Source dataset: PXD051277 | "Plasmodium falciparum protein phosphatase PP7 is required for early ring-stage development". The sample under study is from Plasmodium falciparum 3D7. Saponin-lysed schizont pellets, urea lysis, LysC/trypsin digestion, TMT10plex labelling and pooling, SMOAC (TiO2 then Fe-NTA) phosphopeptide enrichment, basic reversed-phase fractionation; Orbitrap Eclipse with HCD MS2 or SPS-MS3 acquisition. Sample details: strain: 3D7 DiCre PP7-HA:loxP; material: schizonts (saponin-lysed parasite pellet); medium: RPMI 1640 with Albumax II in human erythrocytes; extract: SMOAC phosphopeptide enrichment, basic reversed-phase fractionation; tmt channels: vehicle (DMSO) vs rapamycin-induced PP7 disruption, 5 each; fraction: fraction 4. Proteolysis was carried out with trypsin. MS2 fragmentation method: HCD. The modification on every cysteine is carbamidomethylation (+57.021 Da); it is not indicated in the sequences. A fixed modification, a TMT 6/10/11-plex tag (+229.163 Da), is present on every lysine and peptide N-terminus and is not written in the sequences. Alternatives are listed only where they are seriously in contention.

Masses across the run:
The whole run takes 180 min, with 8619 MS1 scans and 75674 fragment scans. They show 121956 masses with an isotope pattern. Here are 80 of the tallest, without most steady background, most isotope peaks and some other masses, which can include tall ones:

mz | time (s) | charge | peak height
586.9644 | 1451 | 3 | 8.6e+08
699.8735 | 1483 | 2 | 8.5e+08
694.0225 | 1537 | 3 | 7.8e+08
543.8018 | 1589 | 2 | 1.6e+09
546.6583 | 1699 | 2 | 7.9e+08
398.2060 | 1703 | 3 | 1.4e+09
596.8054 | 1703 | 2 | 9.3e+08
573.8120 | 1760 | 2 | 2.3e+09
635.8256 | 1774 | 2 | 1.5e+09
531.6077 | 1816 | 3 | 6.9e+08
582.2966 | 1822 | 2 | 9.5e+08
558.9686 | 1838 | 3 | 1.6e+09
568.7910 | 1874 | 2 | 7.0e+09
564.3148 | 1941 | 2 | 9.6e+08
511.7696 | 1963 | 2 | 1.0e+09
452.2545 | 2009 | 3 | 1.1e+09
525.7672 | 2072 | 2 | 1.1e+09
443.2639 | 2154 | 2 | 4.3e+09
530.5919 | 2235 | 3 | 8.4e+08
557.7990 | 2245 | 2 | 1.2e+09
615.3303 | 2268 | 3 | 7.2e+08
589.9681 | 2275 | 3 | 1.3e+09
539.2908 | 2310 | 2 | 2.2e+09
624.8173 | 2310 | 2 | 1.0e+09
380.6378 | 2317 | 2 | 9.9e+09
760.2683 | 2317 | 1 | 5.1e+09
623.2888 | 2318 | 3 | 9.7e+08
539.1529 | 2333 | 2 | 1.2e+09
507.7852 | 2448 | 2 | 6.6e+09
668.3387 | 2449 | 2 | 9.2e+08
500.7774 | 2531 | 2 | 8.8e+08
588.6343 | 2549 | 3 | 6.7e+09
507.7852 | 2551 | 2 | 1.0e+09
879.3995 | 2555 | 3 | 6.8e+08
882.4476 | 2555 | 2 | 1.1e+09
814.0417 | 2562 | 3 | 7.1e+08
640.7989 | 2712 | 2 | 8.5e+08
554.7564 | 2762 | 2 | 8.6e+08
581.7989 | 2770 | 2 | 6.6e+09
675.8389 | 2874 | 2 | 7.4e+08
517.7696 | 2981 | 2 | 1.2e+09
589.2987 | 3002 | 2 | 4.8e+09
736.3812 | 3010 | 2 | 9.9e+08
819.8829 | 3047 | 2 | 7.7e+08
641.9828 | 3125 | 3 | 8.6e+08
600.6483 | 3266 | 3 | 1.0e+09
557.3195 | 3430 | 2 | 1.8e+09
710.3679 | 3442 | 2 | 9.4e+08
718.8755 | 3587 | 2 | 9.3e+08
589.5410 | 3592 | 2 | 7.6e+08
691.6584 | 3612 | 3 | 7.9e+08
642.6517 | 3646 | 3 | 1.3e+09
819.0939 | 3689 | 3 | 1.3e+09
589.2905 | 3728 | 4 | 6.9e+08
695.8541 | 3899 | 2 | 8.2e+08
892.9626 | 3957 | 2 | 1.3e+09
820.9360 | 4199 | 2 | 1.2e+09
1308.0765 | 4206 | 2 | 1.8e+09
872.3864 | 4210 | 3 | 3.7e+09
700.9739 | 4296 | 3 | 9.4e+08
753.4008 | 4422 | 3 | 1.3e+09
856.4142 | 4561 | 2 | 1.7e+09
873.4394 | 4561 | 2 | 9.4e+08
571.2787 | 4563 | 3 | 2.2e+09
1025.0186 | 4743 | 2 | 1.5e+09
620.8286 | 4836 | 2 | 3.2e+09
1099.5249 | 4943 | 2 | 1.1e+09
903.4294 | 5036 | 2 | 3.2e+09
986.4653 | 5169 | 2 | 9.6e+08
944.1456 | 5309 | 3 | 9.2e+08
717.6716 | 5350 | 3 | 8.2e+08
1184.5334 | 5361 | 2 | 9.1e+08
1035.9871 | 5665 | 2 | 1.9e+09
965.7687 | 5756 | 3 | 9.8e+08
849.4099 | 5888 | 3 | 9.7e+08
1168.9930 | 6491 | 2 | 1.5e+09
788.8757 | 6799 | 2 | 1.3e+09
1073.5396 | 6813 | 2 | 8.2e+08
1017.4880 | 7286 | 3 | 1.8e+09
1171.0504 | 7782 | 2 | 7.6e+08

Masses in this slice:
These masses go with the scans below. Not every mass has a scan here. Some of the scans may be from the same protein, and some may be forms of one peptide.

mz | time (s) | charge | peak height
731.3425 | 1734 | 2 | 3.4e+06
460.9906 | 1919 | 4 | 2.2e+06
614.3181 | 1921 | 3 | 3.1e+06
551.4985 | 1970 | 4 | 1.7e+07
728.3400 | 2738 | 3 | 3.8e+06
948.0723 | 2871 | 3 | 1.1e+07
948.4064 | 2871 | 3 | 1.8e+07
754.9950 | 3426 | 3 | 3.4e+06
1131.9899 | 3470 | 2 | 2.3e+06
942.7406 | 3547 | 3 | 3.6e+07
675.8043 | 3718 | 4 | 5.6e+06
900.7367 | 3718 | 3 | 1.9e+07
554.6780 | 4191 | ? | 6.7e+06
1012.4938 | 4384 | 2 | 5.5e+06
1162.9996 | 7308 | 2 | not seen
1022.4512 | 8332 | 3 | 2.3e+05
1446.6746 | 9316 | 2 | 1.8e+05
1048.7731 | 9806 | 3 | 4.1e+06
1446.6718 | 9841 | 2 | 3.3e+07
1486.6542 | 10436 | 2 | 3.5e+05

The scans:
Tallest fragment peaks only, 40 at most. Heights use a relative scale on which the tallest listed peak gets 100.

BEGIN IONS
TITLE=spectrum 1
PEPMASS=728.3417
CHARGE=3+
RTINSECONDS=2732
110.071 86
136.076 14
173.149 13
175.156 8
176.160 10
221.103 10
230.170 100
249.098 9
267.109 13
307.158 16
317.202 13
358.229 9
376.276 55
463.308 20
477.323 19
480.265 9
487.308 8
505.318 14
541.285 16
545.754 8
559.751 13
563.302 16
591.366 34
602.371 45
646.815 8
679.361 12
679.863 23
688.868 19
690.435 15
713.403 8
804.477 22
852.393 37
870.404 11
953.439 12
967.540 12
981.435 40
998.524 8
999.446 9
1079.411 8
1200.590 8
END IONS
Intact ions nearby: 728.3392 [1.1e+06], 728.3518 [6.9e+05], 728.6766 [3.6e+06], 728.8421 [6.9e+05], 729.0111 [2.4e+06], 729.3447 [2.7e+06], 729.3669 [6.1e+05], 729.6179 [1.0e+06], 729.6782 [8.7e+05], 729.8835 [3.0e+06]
Possible identities:
1) SYT(+79.97)SSDEHYNVNTK - tentative, 60%
2) SYTSS(+79.97)DEHYNVNTK - doubtful, 20%
3) SYTS(+79.97)SDEHYNVNTK - doubtful, 15%
Same sequence; the site is what is uncertain.
Source protein: Ribonuclease, putative (PF3D7_0615400, C6KSZ5)
Peak assignments under the best match:
* 376.28 = y1
* 477.32 = y2
* 591.37 = y3
* 690.44 = y4
* 804.48 = y5
* 967.54 = y6
* 317.20 = b1
* 480.27 = b2
* 1079.41 = b7
* 563.30 = b3-98
* 981.44 = b7-98
* 559.75 = b8-98^2
* 249.10 = internal EH-18
* 267.11 = internal EH
* 110.07 = imm(H)
* 136.08 = imm(Y)
* 230.17 = tag ion

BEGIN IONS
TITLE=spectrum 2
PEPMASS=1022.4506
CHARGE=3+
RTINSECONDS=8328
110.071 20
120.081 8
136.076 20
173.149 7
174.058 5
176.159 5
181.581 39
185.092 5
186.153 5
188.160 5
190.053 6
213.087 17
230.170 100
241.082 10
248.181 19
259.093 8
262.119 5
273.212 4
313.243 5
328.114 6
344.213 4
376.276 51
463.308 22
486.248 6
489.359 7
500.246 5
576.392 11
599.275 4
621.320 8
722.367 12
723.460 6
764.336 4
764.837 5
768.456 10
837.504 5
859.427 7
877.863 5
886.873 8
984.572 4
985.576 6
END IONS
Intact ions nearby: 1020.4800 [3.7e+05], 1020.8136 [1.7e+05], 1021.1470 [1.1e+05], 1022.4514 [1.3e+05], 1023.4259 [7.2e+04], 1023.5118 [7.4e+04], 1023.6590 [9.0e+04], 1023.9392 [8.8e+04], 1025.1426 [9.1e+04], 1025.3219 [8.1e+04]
Possible identities:
1) YNNTHS(+79.97)AS(+79.97)ETNDEDIFNFISK as its M+1 isotope - tentative, 55%
2) YNNTHS(+79.97)ASET(+79.97)NDEDIFNFISK as its M+1 isotope - tentative, 40%
Same sequence; the site is what is uncertain.
Source protein: Ribonuclease, putative (PF3D7_0615400, C6KSZ5)
Peak assignments under the best match:
* 376.28 = y1
* 463.31 = y2
* 576.39 = y3
* 723.46 = y4
* 837.50 = y5
* 984.57 = y6
* 621.32 = b3
* 722.37 = b4
* 859.43 = b5
* 500.25 = b7-98^2
* 110.07 = imm(H)
* 120.08 = imm(F)
* 136.08 = imm(Y)
* 230.17 = tag ion
* 985.58 = y6 M+1

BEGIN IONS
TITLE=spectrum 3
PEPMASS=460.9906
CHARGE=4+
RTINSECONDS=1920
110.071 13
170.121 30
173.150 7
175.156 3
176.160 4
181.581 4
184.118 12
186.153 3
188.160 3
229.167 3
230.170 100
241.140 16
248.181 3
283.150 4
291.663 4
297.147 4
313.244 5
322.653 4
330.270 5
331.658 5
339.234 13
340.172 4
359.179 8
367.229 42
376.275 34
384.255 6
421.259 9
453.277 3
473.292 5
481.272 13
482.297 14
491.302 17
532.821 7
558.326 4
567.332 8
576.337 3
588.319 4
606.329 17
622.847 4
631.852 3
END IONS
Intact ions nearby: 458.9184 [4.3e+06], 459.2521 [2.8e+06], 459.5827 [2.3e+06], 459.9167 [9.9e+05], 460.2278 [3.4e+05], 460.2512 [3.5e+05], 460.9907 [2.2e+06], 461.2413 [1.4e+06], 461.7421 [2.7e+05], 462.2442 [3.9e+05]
Possible identities:
1) HNES(+79.97)TKDDK - fairly confident, 95%
Source protein: Ribonuclease, putative (PF3D7_0615400, C6KSZ5)
Peak assignments:
* 376.28 = y1
* 491.30 = y2
* 606.33 = y3
* 482.30 = y4^2
* 532.82 = y5^2
* 367.23 = b1
* 184.12 = b1^2
* 481.27 = b2
* 241.14 = b2^2
* 473.29 = y2-18
* 588.32 = y3-18
* 567.33 = y6-98^2
* 631.85 = y7-98^2
* 297.15 = b3-17^2
* 340.17 = b4-98^2
* 339.23 = a1
* 453.28 = a2
* 110.07 = imm(H)
* 230.17 = tag ion

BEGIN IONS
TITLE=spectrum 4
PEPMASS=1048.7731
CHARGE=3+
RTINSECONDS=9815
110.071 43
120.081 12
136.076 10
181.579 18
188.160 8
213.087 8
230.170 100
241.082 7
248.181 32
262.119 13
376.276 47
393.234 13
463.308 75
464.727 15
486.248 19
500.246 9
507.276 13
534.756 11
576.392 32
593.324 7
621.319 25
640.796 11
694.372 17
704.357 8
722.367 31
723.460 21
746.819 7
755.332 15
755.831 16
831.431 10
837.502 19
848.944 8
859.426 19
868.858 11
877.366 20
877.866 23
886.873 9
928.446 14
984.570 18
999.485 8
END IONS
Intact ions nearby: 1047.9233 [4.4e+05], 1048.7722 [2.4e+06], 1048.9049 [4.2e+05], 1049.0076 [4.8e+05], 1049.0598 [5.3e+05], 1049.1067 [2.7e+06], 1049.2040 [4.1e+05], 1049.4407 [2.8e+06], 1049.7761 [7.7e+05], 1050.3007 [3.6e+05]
Possible identities:
1) YNNTHS(+79.97)AS(+79.97)ET(+79.97)NDEDIFNFISK - confident, 98%
Source protein: Ribonuclease, putative (PF3D7_0615400, C6KSZ5)
Peak assignments:
* 376.28 = y1
* 463.31 = y2
* 576.39 = y3
* 723.46 = y4
* 837.50 = y5
* 984.57 = y6
* 393.23 = b1
* 507.28 = b2
* 621.32 = b3
* 722.37 = b4
* 859.43 = b5
* 704.36 = b4-18
* 928.45 = b6-98
* 464.73 = b6-98^2
* 999.49 = b7-98
* 500.25 = b7-98^2
* 593.32 = a3
* 694.37 = a4
* 831.43 = a5
* 262.12 = internal FN
* 110.07 = imm(H)
* 120.08 = imm(F)
* 136.08 = imm(Y)
* 230.17 = tag ion

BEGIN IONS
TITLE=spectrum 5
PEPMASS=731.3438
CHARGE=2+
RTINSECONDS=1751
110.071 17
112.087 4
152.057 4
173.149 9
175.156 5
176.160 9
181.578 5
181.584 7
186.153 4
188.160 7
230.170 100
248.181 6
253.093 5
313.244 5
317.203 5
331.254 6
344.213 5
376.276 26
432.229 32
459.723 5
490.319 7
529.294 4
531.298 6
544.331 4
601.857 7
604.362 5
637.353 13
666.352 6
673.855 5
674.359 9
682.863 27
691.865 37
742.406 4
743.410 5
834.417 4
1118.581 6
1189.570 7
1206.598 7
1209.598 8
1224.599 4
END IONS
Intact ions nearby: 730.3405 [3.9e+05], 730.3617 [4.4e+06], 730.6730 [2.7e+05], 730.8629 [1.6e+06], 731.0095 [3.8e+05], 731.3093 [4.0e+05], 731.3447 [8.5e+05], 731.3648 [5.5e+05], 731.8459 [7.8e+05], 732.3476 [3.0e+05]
Possible identities:
1) SDVCS(+79.97)NNK - confident, 99%
Source protein: Ribonuclease, putative (PF3D7_0615400, C6KSZ5)
Peak assignments:
* 376.28 = y1
* 490.32 = y2
* 604.36 = y3
* 317.20 = b1
* 432.23 = b2
* 531.30 = b3
* 230.17 = tag ion

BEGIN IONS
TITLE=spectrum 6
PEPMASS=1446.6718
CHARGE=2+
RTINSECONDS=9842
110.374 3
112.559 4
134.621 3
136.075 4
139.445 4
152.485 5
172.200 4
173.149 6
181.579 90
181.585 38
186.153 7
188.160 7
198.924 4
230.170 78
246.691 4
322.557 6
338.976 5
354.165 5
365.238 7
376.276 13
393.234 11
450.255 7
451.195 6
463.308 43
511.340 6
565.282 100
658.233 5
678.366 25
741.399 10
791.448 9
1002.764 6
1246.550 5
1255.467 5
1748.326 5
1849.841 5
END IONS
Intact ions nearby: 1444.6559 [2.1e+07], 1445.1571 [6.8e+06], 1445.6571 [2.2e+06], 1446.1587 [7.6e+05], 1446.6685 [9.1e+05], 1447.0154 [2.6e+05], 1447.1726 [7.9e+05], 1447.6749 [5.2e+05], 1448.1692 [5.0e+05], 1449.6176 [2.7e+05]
Possible identities:
1) YGDIIQS(+79.97)DTES(+79.97)VLNNIYDSK - tentative, 45%
2) YGDIIQS(+79.97)DT(+79.97)ESVLNNIYDSK - doubtful, 25%
3) YGDIIQSDT(+79.97)ES(+79.97)VLNNIYDSK - doubtful, 15%
4) something unlisted - doubtful, 15%
Same sequence; the site is what is uncertain.
Source protein: Ribonuclease, putative (PF3D7_0615400, C6KSZ5)
Peak assignments under the best match:
* 376.28 = y1
* 463.31 = y2
* 741.40 = y4
* 393.23 = b1
* 450.26 = b2
* 565.28 = b3
* 678.37 = b4
* 791.45 = b5
* 365.24 = a1
* 136.08 = imm(Y)
* 230.17 = tag ion

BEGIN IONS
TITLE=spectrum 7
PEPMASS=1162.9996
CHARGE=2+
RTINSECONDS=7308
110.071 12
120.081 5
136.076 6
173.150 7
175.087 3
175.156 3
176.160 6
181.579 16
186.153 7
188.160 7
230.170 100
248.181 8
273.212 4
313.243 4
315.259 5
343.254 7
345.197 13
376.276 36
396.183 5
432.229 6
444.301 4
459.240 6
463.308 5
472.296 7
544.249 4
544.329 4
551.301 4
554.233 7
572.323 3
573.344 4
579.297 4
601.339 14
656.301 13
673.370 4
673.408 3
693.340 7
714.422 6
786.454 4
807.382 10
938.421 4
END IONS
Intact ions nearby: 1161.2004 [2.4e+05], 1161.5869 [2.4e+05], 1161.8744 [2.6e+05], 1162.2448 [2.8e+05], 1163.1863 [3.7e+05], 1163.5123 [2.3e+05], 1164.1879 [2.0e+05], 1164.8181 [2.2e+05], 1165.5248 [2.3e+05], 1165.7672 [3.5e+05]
Possible identities:
1) DSFNNMQS(+79.97)SSFLS(+79.97)DK - doubtful, 35%
2) DSFNNMQSS(+79.97)SFLS(+79.97)DK - doubtful, 25%
3) DSFNNMQSSS(+79.97)FLS(+79.97)DK - doubtful, 20%
4) DSFNNMQS(+79.97)SS(+79.97)FLSDK - doubtful, 5%
Same sequence; the site is what is uncertain.
Source protein: Ribonuclease, putative (PF3D7_0615400, C6KSZ5)
Peak assignments under the best match:
* 376.28 = y1
* 345.20 = b1
* 432.23 = b2
* 579.30 = b3
* 693.34 = b4
* 807.38 = b5
* 938.42 = b6
* 673.41 = y4-98
* 551.30 = a3
* 120.08 = imm(F)
* 230.17 = tag ion

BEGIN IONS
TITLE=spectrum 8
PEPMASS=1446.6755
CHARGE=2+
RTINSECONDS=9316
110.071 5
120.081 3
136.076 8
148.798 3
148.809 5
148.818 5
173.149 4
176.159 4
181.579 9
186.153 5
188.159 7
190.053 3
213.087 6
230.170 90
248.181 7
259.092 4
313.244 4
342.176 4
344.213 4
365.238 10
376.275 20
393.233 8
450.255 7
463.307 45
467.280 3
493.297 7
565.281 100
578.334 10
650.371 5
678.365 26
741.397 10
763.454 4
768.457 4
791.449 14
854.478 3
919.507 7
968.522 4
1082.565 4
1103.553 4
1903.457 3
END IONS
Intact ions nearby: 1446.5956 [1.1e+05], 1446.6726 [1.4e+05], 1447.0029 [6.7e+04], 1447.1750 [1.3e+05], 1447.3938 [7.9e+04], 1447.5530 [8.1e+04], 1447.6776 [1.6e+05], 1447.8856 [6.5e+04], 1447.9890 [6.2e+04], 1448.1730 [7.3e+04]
Possible identities:
1) YGDIIQS(+79.97)DTES(+79.97)VLNNIYDSK - tentative, 60%
2) YGDIIQS(+79.97)DT(+79.97)ESVLNNIYDSK - doubtful, 25%
3) YGDIIQSDT(+79.97)ES(+79.97)VLNNIYDSK - doubtful, 15%
Same sequence; the site is what is uncertain.
Source protein: Ribonuclease, putative (PF3D7_0615400, C6KSZ5)
Peak assignments under the best match:
* 376.28 = y1
* 463.31 = y2
* 578.33 = y3
* 741.40 = y4
* 854.48 = y5
* 968.52 = y6
* 1082.57 = y7
* 393.23 = b1
* 450.26 = b2
* 565.28 = b3
* 678.37 = b4
* 791.45 = b5
* 919.51 = b6
* 1103.55 = b8-98
* 365.24 = a1
* 650.37 = a4
* 763.45 = a5
* 342.18 = internal LNN
* 136.08 = imm(Y)
* 230.17 = tag ion

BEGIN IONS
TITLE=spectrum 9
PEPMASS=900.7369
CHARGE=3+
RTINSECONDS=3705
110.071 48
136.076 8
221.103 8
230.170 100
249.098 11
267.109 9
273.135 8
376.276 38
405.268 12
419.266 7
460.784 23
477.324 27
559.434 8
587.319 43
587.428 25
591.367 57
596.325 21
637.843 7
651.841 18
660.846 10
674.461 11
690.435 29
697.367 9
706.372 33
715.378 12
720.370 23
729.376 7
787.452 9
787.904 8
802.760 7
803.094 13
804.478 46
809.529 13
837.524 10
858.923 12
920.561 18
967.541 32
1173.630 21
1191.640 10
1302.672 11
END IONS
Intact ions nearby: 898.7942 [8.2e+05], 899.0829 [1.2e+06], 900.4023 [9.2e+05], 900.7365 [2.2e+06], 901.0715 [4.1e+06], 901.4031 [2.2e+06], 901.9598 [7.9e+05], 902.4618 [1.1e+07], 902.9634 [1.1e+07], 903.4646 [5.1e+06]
Possible identities:
1) KSYT(+79.97)S(+79.97)S(+79.97)DEHYNVNTK - fairly confident, 95%
Source protein: Ribonuclease, putative (PF3D7_0615400, C6KSZ5)
Peak assignments:
* 376.28 = y1
* 477.32 = y2
* 591.37 = y3
* 690.44 = y4
* 804.48 = y5
* 967.54 = y6
* 587.43 = b1
* 674.46 = b2
* 837.52 = b3
* 419.27 = b3^2
* 787.45 = y5-17
* 920.56 = b4-98
* 460.78 = b4-98^2
* 559.43 = a1
* 809.53 = a3
* 249.10 = internal EH-18
* 267.11 = internal EH
* 110.07 = imm(H)
* 136.08 = imm(Y)
* 230.17 = tag ion

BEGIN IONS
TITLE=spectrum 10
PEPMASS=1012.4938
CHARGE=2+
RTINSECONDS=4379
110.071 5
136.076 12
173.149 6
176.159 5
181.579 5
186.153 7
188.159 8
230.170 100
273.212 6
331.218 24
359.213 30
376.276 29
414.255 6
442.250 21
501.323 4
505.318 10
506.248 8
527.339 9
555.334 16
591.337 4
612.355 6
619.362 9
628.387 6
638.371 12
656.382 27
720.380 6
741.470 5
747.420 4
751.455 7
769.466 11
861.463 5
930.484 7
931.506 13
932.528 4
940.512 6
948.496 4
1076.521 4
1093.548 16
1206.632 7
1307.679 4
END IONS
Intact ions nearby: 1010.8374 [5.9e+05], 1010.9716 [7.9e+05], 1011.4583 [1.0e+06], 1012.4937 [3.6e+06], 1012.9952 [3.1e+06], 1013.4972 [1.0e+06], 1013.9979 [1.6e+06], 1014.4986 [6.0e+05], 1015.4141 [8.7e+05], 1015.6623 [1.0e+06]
Possible identities:
1) EM(+15.99)LTIYS(+79.97)NQNEK - confident, 99%
Source protein: Ribonuclease, putative (PF3D7_0615400, C6KSZ5)
Peak assignments:
* 376.28 = y1
* 505.32 = y2
* 619.36 = y3
* 747.42 = y4
* 861.46 = y5
* 359.21 = b1
* 506.25 = b2
* 720.38 = b4
* 930.48 = y6-98
* 1093.55 = y7-98
* 1206.63 = y8-98
* 1307.68 = y9-98
* 442.25 = b2-64
* 555.33 = b3-64
* 656.38 = b4-64
* 769.47 = b5-64
* 932.53 = b6-64
* 331.22 = a1
* 591.34 = a3
* 136.08 = imm(Y)
* 230.17 = tag ion

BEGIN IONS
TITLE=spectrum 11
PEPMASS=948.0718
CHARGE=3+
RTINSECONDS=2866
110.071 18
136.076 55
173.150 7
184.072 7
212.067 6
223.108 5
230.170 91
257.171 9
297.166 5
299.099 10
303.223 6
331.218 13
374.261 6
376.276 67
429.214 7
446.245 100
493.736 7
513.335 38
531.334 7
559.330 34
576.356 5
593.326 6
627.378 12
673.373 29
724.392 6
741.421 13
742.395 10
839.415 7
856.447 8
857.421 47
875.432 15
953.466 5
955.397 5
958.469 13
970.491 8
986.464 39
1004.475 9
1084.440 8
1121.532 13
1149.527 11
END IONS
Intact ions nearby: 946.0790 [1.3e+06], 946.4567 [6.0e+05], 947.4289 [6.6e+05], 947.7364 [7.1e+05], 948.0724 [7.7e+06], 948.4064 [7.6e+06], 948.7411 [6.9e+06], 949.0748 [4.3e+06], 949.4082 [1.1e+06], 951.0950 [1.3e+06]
Possible identities:
1) TDINS(+79.97)DEYM(+15.99)NNSYNDNNHK - confident, 98%
Source protein: Ribonuclease, putative (PF3D7_0615400, C6KSZ5)
Peak assignments:
* 376.28 = y1
* 513.34 = y2
* 257.17 = y2^2
* 627.38 = y3
* 741.42 = y4
* 856.45 = y5
* 970.49 = y6
* 331.22 = b1
* 446.25 = b2
* 559.33 = b3
* 673.37 = b4
* 955.40 = b6
* 1084.44 = b7
* 724.39 = y4-17
* 839.42 = y5-17
* 953.47 = y6-17
* 742.40 = b5-98
* 857.42 = b6-98
* 986.46 = b7-98
* 1149.53 = b8-98
* 303.22 = a1
* 531.33 = a3
* 110.07 = imm(H)
* 136.08 = imm(Y)
* 230.17 = tag ion

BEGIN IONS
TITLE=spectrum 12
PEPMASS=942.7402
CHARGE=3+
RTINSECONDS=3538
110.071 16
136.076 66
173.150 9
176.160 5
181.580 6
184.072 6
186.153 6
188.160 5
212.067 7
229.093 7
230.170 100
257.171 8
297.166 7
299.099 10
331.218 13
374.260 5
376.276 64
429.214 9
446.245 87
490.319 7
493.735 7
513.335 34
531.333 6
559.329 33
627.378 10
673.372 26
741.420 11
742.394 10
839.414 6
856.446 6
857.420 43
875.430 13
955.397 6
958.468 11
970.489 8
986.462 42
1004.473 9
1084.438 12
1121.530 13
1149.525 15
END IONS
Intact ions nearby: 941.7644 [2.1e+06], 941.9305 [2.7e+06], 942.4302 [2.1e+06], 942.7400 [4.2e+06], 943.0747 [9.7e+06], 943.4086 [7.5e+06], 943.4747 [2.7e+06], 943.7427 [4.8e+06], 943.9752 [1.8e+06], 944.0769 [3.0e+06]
Against scan 11, this peptide measures about 15.99 Da lighter. Shared peaks include scan 11's b7, y1, y2, y2^2, y3, y4, y5 and y6.
Possible identities:
1) TDINS(+79.97)DEYMNNSYNDNNHK - confident, 99%
Source protein: Ribonuclease, putative (PF3D7_0615400, C6KSZ5)
Peak assignments:
* 376.28 = y1
* 513.34 = y2
* 257.17 = y2^2
* 627.38 = y3
* 741.42 = y4
* 856.45 = y5
* 970.49 = y6
* 331.22 = b1
* 446.25 = b2
* 559.33 = b3
* 673.37 = b4
* 955.40 = b6
* 1084.44 = b7
* 839.41 = y5-17
* 742.39 = b5-98
* 857.42 = b6-98
* 986.46 = b7-98
* 1149.53 = b8-98
* 531.33 = a3
* 229.09 = internal NN
* 110.07 = imm(H)
* 136.08 = imm(Y)
* 230.17 = tag ion

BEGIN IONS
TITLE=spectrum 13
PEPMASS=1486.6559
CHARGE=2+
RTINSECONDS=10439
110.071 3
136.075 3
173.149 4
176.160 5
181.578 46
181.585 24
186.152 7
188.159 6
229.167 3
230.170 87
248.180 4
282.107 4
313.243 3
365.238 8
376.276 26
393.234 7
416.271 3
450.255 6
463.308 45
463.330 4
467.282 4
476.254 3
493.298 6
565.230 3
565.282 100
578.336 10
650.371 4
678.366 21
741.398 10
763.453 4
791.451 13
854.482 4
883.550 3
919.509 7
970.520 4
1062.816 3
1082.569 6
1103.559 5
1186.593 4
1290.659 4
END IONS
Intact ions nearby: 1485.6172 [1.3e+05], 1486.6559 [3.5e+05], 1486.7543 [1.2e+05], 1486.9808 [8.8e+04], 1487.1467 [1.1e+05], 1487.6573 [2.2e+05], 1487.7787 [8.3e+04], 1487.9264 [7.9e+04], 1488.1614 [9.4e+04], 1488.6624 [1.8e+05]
Possible identities:
1) YGDIIQS(+79.97)DT(+79.97)ES(+79.97)VLNNIYDSK - fairly confident, 95%
Source protein: Ribonuclease, putative (PF3D7_0615400, C6KSZ5)
Peak assignments:
* 376.28 = y1
* 463.31 = y2
* 578.34 = y3
* 741.40 = y4
* 854.48 = y5
* 1082.57 = y7
* 393.23 = b1
* 450.26 = b2
* 565.28 = b3
* 678.37 = b4
* 791.45 = b5
* 919.51 = b6
* 1103.56 = b8-98
* 365.24 = a1
* 650.37 = a4
* 763.45 = a5
* 136.08 = imm(Y)
* 230.17 = tag ion

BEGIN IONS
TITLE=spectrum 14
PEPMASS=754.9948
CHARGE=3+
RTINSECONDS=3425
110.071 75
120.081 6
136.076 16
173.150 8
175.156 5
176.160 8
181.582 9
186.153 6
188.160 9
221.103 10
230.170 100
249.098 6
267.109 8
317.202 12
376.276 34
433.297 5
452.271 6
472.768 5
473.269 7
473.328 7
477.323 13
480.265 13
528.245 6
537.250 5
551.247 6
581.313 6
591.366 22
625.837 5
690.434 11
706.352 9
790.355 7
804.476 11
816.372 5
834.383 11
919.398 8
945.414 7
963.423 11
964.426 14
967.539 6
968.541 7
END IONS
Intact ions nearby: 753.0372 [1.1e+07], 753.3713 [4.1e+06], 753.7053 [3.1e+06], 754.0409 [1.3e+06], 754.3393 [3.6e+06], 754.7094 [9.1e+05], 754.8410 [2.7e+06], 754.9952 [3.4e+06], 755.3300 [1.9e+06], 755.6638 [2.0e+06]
Against scan 9, this peptide measures about 437.23 Da lighter. Shared peaks include that scan's y1, y2, y3, y4, y5 and y6.
Possible identities:
1) SYTS(+79.97)S(+79.97)DEHYNVNTK - fairly confident, 90%
Source protein: Ribonuclease, putative (PF3D7_0615400, C6KSZ5)
Peak assignments:
* 376.28 = y1
* 477.32 = y2
* 591.37 = y3
* 690.43 = y4
* 804.48 = y5
* 967.54 = y6
* 317.20 = b1
* 480.27 = b2
* 581.31 = b3
* 452.27 = a2
* 249.10 = internal EH-18
* 267.11 = internal EH
* 110.07 = imm(H)
* 136.08 = imm(Y)
* 230.17 = tag ion
* 968.54 = y6 M+1

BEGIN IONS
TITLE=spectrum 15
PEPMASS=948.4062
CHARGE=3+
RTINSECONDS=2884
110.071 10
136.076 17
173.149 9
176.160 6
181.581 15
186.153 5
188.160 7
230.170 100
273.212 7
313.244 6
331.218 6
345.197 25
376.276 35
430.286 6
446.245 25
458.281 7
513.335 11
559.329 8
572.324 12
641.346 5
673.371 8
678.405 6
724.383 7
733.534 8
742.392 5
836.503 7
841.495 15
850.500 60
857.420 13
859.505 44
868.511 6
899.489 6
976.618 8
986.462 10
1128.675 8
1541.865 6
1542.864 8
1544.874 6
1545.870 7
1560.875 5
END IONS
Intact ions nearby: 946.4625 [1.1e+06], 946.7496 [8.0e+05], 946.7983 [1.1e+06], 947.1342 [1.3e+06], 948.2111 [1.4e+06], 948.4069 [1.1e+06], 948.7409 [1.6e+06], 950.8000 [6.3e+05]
Possible identities:
1) TDINS(+79.97)DEYM(+15.99)NNSYNDNNHK as its M+1 isotope - fairly confident, 90%
Source protein: Ribonuclease, putative (PF3D7_0615400, C6KSZ5)
Peak assignments:
* 376.28 = y1
* 513.34 = y2
* 331.22 = b1
* 446.25 = b2
* 559.33 = b3
* 673.37 = b4
* 742.39 = b5-98
* 857.42 = b6-98
* 986.46 = b7-98
* 110.07 = imm(H)
* 136.08 = imm(Y)
* 230.17 = tag ion

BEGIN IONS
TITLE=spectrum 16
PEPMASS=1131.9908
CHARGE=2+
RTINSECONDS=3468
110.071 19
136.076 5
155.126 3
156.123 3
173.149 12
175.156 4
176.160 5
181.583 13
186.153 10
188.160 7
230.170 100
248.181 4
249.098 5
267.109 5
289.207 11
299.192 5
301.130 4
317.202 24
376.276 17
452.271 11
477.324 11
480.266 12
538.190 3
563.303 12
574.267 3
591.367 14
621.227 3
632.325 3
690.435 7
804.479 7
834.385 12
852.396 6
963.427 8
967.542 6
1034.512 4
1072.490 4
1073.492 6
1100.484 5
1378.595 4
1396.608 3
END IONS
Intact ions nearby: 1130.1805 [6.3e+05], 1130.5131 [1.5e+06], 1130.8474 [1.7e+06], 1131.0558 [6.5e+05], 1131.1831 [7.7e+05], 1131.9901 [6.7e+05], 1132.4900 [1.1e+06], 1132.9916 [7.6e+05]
Possible identities:
1) SYT(+79.97)SS(+79.97)DEHYNVNTK - doubtful, 30%
2) SYT(+79.97)S(+79.97)SDEHYNVNTK - doubtful, 30%
3) SYT(+79.97)SSDEHY(+79.97)NVNTK - doubtful, 15%
4) SYTS(+79.97)S(+79.97)DEHYNVNTK - doubtful, 10%
Same sequence; the site is what is uncertain.
Source protein: Ribonuclease, putative (PF3D7_0615400, C6KSZ5)
Peak assignments under the best match:
* 376.28 = y1
* 477.32 = y2
* 591.37 = y3
* 690.44 = y4
* 804.48 = y5
* 967.54 = y6
* 317.20 = b1
* 480.27 = b2
* 563.30 = b3-98
* 289.21 = a1
* 452.27 = a2
* 110.07 = imm(H)
* 136.08 = imm(Y)
* 230.17 = tag ion

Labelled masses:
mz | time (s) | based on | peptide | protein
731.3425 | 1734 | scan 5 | SDVCS(+79.97)NNK | Ribonuclease, putative (C6KSZ5)
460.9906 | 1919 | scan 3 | HNES(+79.97)TKDDK | Ribonuclease, putative (C6KSZ5)
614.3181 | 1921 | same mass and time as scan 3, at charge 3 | HNES(+79.97)TKDDK | Ribonuclease, putative (C6KSZ5)
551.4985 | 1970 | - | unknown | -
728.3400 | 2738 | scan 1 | SYT(+79.97)SSDEHYNVNTK (site uncertain) | Ribonuclease, putative (C6KSZ5)
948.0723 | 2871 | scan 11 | TDINS(+79.97)DEYM(+15.99)NNSYNDNNHK | Ribonuclease, putative (C6KSZ5)
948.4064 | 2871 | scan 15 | TDINS(+79.97)DEYM(+15.99)NNSYNDNNHK as its M+1 isotope | Ribonuclease, putative (C6KSZ5)
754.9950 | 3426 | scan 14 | SYTS(+79.97)S(+79.97)DEHYNVNTK | Ribonuclease, putative (C6KSZ5)
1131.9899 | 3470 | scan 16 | SYT(+79.97)SS(+79.97)DEHYNVNTK (site uncertain) | Ribonuclease, putative (C6KSZ5)
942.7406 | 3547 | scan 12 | TDINS(+79.97)DEYMNNSYNDNNHK | Ribonuclease, putative (C6KSZ5)
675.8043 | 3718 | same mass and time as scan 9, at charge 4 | KSYT(+79.97)S(+79.97)S(+79.97)DEHYNVNTK | Ribonuclease, putative (C6KSZ5)
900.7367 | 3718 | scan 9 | KSYT(+79.97)S(+79.97)S(+79.97)DEHYNVNTK | Ribonuclease, putative (C6KSZ5)
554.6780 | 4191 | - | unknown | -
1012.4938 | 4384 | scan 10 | EM(+15.99)LTIYS(+79.97)NQNEK | Ribonuclease, putative (C6KSZ5)
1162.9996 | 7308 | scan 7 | DSFNNMQS(+79.97)SSFLS(+79.97)DK (site uncertain) | Ribonuclease, putative (C6KSZ5)
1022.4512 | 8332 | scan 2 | YNNTHS(+79.97)AS(+79.97)ETNDEDIFNFISK as its M+1 isotope (site uncertain) | Ribonuclease, putative (C6KSZ5)
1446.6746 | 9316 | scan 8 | YGDIIQS(+79.97)DTES(+79.97)VLNNIYDSK (site uncertain) | Ribonuclease, putative (C6KSZ5)
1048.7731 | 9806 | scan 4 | YNNTHS(+79.97)AS(+79.97)ET(+79.97)NDEDIFNFISK | Ribonuclease, putative (C6KSZ5)
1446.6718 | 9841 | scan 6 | YGDIIQS(+79.97)DTES(+79.97)VLNNIYDSK (site uncertain) | Ribonuclease, putative (C6KSZ5)
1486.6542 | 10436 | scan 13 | YGDIIQS(+79.97)DT(+79.97)ES(+79.97)VLNNIYDSK | Ribonuclease, putative (C6KSZ5)

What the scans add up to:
- Scans 1, 2, 3, 4, 5, 6, 7, 8, 9, 10, 11, 12, 13, 14, 15 and 16: 9 peptides of Ribonuclease, putative (PF3D7_0615400, C6KSZ5). These scans cover residues 1146-1160, 1524-1538, 1592-1610, 1679-1698, 1754-1765, 1781-1801, 2141-2149 and 2303-2310 of its 2729 residues.